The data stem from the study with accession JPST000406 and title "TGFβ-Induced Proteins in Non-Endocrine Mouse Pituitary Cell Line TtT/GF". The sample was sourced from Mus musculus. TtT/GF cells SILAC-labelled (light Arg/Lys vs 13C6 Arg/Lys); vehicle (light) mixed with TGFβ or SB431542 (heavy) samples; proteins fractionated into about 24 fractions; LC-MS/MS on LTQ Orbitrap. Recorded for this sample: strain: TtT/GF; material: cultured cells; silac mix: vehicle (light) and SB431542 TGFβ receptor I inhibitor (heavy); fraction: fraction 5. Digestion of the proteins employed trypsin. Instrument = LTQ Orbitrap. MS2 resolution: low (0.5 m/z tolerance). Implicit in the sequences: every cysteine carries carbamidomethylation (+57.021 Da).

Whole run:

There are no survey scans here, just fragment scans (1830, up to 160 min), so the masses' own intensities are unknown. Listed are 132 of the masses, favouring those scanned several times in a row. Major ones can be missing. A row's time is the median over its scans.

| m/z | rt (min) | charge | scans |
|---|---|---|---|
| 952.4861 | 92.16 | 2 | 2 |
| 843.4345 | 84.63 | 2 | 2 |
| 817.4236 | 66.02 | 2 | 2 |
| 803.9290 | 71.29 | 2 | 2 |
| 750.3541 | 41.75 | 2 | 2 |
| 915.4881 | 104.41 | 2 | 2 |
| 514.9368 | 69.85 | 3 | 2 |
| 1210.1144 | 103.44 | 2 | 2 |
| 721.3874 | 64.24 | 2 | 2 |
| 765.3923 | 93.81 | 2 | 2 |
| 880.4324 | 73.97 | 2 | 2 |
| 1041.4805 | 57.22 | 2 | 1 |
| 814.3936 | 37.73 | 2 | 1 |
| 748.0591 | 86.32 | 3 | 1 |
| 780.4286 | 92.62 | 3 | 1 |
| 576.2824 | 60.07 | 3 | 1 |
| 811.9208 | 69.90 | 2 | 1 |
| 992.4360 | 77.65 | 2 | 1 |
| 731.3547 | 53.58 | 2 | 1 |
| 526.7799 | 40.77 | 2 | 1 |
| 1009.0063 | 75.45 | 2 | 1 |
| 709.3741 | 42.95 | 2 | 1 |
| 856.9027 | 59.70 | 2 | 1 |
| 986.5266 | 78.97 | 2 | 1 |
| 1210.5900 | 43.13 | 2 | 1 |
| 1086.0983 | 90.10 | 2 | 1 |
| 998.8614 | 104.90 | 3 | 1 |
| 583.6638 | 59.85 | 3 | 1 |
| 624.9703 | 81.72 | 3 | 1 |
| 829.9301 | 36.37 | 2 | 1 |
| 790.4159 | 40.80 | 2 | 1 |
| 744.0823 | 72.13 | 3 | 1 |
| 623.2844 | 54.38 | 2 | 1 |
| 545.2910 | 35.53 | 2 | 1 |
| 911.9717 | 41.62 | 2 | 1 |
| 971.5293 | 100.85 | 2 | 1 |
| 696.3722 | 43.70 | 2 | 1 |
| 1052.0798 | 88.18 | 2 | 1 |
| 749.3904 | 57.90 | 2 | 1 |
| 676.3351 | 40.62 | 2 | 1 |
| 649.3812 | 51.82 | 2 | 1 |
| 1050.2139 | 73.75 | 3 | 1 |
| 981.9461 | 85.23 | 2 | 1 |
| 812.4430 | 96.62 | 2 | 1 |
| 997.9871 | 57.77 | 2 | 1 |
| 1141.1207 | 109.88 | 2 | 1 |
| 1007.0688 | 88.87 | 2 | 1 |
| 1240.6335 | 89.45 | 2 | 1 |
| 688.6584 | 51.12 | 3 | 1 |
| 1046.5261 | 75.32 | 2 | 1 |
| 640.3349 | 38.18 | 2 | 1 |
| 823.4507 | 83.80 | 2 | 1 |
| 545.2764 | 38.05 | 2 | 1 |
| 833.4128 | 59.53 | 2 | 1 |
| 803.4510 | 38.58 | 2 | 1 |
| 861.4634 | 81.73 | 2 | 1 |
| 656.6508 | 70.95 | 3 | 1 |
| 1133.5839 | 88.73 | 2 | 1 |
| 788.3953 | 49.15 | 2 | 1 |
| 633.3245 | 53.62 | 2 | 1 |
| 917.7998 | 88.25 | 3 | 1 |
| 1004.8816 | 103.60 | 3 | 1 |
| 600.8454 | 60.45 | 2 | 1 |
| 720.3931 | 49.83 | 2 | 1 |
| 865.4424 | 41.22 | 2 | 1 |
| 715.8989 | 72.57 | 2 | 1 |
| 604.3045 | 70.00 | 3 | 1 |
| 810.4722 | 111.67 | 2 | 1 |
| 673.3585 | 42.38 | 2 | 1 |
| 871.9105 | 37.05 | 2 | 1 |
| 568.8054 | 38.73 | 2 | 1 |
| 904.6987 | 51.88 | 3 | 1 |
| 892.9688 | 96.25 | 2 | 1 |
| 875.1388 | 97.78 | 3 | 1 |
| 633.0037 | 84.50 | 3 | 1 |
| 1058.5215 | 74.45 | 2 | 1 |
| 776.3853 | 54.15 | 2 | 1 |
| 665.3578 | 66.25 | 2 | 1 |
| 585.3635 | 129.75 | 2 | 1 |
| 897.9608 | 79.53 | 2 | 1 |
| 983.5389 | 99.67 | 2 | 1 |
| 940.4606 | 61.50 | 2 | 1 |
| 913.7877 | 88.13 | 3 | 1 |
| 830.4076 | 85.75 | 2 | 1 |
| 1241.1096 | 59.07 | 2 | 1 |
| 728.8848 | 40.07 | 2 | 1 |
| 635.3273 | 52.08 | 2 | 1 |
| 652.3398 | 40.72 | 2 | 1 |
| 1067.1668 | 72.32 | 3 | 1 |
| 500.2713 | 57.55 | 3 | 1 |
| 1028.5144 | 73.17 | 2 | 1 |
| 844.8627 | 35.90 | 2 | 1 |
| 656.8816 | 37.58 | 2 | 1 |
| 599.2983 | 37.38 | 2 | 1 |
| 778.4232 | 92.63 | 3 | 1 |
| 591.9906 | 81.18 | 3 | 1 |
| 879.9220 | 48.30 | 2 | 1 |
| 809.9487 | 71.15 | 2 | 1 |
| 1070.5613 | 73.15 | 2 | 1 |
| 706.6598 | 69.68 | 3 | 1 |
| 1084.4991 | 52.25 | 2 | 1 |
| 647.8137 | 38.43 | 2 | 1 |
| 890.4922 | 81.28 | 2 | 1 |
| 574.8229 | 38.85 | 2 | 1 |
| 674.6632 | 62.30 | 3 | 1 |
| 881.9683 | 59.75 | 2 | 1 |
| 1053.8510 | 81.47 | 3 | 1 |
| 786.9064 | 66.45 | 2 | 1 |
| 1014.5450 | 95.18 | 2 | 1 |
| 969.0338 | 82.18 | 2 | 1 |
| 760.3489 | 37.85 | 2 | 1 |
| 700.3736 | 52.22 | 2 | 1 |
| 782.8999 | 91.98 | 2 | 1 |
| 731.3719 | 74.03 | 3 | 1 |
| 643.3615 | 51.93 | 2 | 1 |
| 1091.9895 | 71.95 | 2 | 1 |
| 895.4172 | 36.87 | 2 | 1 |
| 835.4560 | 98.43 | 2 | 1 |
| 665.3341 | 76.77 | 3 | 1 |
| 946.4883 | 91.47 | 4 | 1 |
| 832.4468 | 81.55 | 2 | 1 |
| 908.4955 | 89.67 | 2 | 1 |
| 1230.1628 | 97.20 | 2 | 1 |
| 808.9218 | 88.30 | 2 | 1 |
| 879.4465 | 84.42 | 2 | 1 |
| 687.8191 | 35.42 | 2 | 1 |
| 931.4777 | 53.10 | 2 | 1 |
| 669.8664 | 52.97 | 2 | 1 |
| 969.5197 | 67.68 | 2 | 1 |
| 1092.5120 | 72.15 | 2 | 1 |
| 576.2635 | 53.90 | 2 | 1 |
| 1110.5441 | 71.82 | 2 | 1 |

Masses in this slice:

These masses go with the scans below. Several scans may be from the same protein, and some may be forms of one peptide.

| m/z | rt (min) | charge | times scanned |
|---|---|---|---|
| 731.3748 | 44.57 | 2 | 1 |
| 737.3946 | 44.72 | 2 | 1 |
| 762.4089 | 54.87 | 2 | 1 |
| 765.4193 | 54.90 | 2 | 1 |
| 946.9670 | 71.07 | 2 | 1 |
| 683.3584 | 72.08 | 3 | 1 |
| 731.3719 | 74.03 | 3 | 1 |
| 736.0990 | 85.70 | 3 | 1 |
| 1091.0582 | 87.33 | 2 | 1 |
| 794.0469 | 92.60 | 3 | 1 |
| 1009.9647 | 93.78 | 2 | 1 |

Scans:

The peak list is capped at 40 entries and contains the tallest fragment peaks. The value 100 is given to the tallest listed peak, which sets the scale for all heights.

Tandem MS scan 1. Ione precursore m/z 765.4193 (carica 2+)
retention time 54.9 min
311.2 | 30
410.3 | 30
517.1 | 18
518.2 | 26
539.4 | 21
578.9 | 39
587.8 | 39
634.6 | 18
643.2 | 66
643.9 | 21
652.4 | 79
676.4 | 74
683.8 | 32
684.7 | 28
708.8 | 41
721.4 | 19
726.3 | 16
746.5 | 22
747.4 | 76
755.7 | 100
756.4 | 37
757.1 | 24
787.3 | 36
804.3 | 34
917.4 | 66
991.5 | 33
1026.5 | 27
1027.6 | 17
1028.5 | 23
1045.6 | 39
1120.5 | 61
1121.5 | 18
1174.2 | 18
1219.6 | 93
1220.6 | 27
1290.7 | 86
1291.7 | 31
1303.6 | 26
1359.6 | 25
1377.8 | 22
Best match: LLEEQLQHEVASK[Label:13C(6)] (very strong, 99%)
Ions assigned: 1219.6 is b(10); 1290.7 is b(11); 652.4 is y(11)++; 676.4 is y(6); 917.4 is y(8); 1120.5 is b(9); 708.8 is y(12)++; 1045.6 is y(9); 587.8 is y(10)++; 756.4 is parent-H2O++; 804.3 is y(7); 991.5 is b(8); 1291.7 is b(11) M+1; 410.3 is y(4); 311.2 is y(3); 1220.6 is b(10) M+1; 1303.6 is y(11); 1359.6 is b(12)-H2O; 1028.5 is y(9)-NH3; 1377.8 is b(12); 539.4 is y(5); 1121.5 is b(9) M+1; 726.3 is b(6)

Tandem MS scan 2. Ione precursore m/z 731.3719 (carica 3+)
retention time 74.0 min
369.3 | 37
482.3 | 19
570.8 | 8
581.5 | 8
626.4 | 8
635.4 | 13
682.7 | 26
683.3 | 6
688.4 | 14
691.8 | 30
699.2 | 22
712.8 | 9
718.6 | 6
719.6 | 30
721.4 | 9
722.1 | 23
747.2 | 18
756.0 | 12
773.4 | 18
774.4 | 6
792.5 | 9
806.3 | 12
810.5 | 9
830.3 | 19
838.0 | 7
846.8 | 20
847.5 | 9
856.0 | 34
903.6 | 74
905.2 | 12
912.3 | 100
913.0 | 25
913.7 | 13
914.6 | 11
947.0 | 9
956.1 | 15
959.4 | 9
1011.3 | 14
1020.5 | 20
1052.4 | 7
Best match: HQQASFPSQEELQTVISEK[Label:13C(6)] (very strong, 99%)
Ions assigned: 912.3 is b(16)++; 903.6 is b(16)-H2O++; 369.3 is y(3); 856.0 is b(15)++; 691.8 is b(12)++; 699.2 is b(6) or y(12)++; 1020.5 is b(18)++; 482.3 is y(4); 956.1 is b(17)++; 1011.3 is b(9); 635.4 is b(11)++; 756.0 is b(13)++; 806.3 is b(14)++; 792.5 is y(7)-H2O; 810.5 is y(7); 947.0 is b(17)-H2O++; 581.5 is y(5); 626.4 is b(11)-H2O++; 570.8 is b(10)++; 1052.4 is y(9)

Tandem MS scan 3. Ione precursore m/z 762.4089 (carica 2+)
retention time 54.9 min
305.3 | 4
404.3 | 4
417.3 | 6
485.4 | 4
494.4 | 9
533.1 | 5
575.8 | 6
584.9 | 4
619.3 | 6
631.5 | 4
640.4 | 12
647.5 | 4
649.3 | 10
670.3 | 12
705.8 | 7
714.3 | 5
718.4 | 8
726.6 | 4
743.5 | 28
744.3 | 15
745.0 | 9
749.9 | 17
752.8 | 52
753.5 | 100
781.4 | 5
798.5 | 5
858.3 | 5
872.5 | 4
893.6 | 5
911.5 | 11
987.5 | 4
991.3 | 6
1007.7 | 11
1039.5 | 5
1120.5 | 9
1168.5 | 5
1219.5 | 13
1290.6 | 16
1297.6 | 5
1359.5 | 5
Relative to scan 1, this peptide measures about 6.02 Da lighter. Shared peaks include scan 1's b(6), b(9), b(10) and b(11). Shifted by that mass: that scan's y(3) to 305.3, y(4) to 404.3, y(5) to 533.1, y(6) to 670.3, y(7) to 798.5.
Best match: LLEEQLQHEVASK (very strong, 99%)
Ions assigned: 753.5 is parent-H2O++; 1290.6 is b(11); 1219.5 is b(10); 640.4 is y(11)-H2O++; 670.3 is y(6); 911.5 is y(8); 649.3 is y(11)++; 1120.5 is b(9); 705.8 is y(12)++; 575.8 is y(10)-H2O++; 1039.5 is y(9); 1297.6 is y(11); 533.1 is y(5); 798.5 is y(7); 781.4 is y(7)-NH3; 1168.5 is y(10); 1359.5 is b(12)-H2O; 584.9 is y(10)++; 305.3 is y(3); 726.6 is b(6); 485.4 is b(4); 404.3 is y(4)

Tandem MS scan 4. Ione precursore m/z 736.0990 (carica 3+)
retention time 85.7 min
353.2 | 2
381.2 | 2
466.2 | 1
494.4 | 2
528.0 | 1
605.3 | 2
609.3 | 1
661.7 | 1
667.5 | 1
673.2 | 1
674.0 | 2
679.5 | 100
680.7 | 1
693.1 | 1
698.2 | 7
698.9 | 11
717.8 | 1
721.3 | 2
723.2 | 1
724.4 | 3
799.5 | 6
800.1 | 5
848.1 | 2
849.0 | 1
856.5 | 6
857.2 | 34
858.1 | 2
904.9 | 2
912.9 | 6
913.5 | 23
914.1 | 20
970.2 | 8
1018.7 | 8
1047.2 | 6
Best match: IGPILDNSTLQSEVK[Label:13C(6)]PILEK[Label:13C(6)] (very strong, 99%)
Ions assigned: 679.5 is y(18)+++; 857.2 is y(15)++; 913.5 is y(16)++; 698.9 is y(12)++; 970.2 is y(17)++; 1047.2 is y(19)++; 799.5 is y(14)++; 381.2 is b(4); 353.2 is a(4); 494.4 is b(5)

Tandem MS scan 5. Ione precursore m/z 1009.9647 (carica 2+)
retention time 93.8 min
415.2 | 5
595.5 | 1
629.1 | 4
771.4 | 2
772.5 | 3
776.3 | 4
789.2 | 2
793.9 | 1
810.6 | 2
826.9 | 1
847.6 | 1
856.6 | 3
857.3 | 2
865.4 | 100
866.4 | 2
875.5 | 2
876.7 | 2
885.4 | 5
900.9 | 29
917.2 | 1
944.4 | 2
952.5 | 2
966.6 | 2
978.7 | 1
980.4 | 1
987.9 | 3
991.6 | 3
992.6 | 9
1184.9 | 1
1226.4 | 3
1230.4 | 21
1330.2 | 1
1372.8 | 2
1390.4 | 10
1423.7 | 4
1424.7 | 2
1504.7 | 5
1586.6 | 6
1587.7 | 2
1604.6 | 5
Best match: MSAPQNCPEEVFTIMMK[Label:13C(6)] (very strong, 99%)
Ions assigned: 865.4 is y(14)++; 900.9 is y(15)++; 1230.4 is y(10); 1390.4 is b(12) or y(11); 1586.6 is b(14)-H2O; 1504.7 is y(12); 1604.6 is b(14); 415.2 is y(3); 776.3 is y(6); 1226.4 is b(11)-NH3; 857.3 is y(7)-H2O; 875.5 is y(7); 1587.7 is b(14)-H2O M+1

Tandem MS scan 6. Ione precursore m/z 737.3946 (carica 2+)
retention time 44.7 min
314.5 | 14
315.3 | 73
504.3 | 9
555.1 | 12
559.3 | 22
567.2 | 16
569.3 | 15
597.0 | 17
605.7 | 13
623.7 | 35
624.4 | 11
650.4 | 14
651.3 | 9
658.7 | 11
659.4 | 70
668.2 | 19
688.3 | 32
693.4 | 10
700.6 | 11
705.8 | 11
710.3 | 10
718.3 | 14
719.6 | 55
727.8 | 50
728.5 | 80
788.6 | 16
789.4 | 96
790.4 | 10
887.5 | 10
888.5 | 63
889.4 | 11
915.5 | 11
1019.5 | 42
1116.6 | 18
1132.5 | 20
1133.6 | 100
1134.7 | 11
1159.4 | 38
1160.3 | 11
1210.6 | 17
Best match: GVAINMVTEEDK[Label:13C(6)]R[Label:13C(6)] (very strong, 99%)
Ions assigned: 1133.6 is y(9); 789.4 is y(6); 728.5 is parent-H2O++; 315.3 is y(2); 659.4 is y(11)++; 888.5 is y(7); 1019.5 is y(8); 1159.4 is b(11); 623.7 is y(10)++; 688.3 is y(5); 559.3 is y(4); 1116.6 is y(9)-NH3; 567.2 is y(9)++; 569.3 is b(6)-NH3; 650.4 is y(11)-H2O++; 1160.3 is b(11) M+1; 889.4 is y(7) M+1; 915.5 is b(9); 1134.7 is y(9) M+1; 887.5 is a(9); 790.4 is y(6) M+1

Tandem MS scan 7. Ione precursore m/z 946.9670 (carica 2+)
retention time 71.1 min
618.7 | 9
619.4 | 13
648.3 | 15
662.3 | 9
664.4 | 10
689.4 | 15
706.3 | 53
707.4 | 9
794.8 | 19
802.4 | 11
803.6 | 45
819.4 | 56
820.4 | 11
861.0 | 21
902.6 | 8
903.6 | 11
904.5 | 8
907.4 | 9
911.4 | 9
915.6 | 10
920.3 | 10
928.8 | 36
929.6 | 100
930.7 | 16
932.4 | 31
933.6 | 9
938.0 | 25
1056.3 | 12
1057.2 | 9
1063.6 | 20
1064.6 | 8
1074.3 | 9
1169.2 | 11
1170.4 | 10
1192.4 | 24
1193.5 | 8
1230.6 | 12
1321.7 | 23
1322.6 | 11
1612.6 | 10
Best match: ATDNGLEEMILSSNHQK[Label:13C(6)] (very strong, 99%)
Ions assigned: 819.4 is y(7); 706.3 is y(6); 803.6 is y(14)++; 932.4 is y(8); 938.0 is parent-H2O++; 1192.4 is y(10); 1321.7 is y(11); 861.0 is y(15)++; 1063.6 is y(9); 619.4 is y(5); 1056.3 is b(10)-H2O; 1322.6 is y(11) M+1; 802.4 is y(7)-NH3 or a(8); 820.4 is y(7) M+1; 1612.6 is b(15); 933.6 is y(8) M+1; 911.4 is y(16)++; 1057.2 is b(10)-H2O M+1; 707.4 is y(6) M+1; 1074.3 is b(10); 1064.6 is y(9) M+1; 1193.5 is y(10) M+1

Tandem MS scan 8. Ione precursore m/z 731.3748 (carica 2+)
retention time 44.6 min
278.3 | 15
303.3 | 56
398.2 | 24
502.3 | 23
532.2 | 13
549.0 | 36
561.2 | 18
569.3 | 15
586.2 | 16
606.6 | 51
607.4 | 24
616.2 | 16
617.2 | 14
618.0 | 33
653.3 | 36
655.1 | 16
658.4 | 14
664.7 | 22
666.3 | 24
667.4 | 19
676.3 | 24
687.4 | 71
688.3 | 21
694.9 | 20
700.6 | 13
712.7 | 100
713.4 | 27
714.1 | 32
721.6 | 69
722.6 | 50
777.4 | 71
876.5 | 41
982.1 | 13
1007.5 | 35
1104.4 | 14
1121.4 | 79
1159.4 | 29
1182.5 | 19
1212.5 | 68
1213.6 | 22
Relative to scan 6, the neutral mass is about 12.04 Da lighter. Shared peaks include that scan's b(11). Moved by the same mass: scan 6's y(2) to 303.3, y(5) to 676.3, y(6) to 777.4, y(7) to 876.5, y(8) to 1007.5.
Best match: GVAINMVTEEDKR (very strong, 99%)
Ions assigned: 1121.4 is y(9); 777.4 is y(6); 303.3 is y(2); 876.5 is y(7); 653.3 is y(11)++; 1007.5 is y(8); 618.0 is y(10)++; 1159.4 is b(11); 676.3 is y(5); 561.2 is y(9)++; 586.2 is b(6); 569.3 is b(6)-NH3; 658.4 is y(5)-H2O

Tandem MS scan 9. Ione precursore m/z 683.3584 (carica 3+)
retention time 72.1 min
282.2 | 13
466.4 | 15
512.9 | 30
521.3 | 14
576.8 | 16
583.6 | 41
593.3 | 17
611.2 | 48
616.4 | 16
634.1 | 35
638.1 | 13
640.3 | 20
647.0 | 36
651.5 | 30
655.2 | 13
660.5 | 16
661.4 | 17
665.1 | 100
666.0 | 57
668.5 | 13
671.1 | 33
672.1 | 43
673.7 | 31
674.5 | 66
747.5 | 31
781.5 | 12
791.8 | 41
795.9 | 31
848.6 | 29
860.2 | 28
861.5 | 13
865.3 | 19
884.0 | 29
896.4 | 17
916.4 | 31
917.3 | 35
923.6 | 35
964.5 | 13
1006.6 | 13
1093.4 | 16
Best match: HAVVNLINYQDDAELATR[Label:13C(6)] (very strong, 99%)
Ions assigned: 791.8 is b(14)++; 634.1 is b(11)++ or b(6); 747.5 is b(7); 651.5 is y(11)++; 512.9 is b(9)++ or y(9)++; 848.6 is b(15)++; 884.0 is b(16)++; 896.4 is y(8); 576.8 is b(10)++; 466.4 is y(4); 521.3 is b(5); 861.5 is b(8); 282.2 is y(2); 781.5 is y(7)

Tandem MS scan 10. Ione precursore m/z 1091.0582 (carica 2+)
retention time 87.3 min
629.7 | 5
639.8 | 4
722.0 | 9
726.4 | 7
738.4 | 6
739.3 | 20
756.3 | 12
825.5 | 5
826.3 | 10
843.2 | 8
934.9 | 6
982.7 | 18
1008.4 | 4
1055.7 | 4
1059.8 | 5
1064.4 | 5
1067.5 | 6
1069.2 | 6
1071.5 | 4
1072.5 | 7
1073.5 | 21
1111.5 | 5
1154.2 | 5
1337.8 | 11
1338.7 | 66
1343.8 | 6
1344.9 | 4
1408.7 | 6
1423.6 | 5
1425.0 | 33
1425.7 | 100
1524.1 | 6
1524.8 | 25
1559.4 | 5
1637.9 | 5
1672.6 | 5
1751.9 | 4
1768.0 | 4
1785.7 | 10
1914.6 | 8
Best match: AMLNNLVSPSSGQMELLENK[Label:13C(6)] (very strong, 99%)
Ions assigned: 1425.7 is y(13); 1338.7 is y(12); 1524.8 is y(14); 739.3 is b(7)-NH3; 756.3 is b(7); 826.3 is b(8)-NH3; 1785.7 is b(17); 843.2 is b(8); 738.4 is b(7)-H2O; 1067.5 is y(9); 1408.7 is y(13)-NH3; 825.5 is b(8)-H2O; 1672.6 is b(16); 1637.9 is y(15); 1751.9 is y(16); 1055.7 is y(19)++

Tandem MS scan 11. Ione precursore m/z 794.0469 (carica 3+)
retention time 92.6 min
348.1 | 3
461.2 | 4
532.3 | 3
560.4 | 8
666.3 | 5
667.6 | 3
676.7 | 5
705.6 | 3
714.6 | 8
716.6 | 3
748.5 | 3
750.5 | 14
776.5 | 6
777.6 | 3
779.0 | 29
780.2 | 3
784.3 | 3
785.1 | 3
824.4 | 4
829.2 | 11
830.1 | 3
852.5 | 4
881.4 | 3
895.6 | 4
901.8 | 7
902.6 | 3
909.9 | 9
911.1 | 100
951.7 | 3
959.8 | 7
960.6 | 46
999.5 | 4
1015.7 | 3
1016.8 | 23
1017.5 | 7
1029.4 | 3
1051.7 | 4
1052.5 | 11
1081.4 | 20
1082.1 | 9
Best match: FAELVYTGFWHSPECEFVR[Label:13C(6)] (very strong, 99%)
Ions assigned: 911.1 is y(14)++; 960.6 is y(15)++; 779.0 is y(12)++; 1016.8 is y(16)++; 1081.4 is y(17)++; 750.5 is y(11)++; 829.2 is y(13)++; 560.4 is b(5); 461.2 is b(4); 824.4 is b(7); 881.4 is b(8); 348.1 is b(3); 1029.4 is y(8)

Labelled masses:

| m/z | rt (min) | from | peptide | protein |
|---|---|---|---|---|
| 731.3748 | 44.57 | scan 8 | GVAINMVTEEDKR | Eif4a1 |
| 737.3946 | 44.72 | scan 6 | GVAINMVTEEDK[Label:13C(6)]R[Label:13C(6)] | Eif4a1 |
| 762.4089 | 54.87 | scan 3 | LLEEQLQHEVASK | Ktn1 |
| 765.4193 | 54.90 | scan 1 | LLEEQLQHEVASK[Label:13C(6)] | Ktn1 |
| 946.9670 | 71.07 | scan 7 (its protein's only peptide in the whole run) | ATDNGLEEMILSSNHQK[Label:13C(6)] | Zc3hav1 (rests on one peptide) |
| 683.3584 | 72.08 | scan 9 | HAVVNLINYQDDAELATR[Label:13C(6)] | Ctnnb1 |
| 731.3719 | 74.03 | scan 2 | HQQASFPSQEELQTVISEK[Label:13C(6)] | Ktn1 |
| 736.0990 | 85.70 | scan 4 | IGPILDNSTLQSEVK[Label:13C(6)]PILEK[Label:13C(6)] | Ppp2r1a |
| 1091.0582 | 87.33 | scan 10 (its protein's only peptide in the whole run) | AMLNNLVSPSSGQMELLENK[Label:13C(6)] | Htatip2 (rests on one peptide) |
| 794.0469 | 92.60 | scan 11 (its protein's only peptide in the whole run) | FAELVYTGFWHSPECEFVR[Label:13C(6)] | Ass1 (rests on one peptide) |
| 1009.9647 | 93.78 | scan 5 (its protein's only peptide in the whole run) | MSAPQNCPEEVFTIMMK[Label:13C(6)] | Fer (rests on one peptide) |

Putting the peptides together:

- Scans 1, 2 and 3: 2 peptides of Kinectin (Ktn1, Q61595). These scans cover residues 687-699 and 962-980 of its 1327 residues.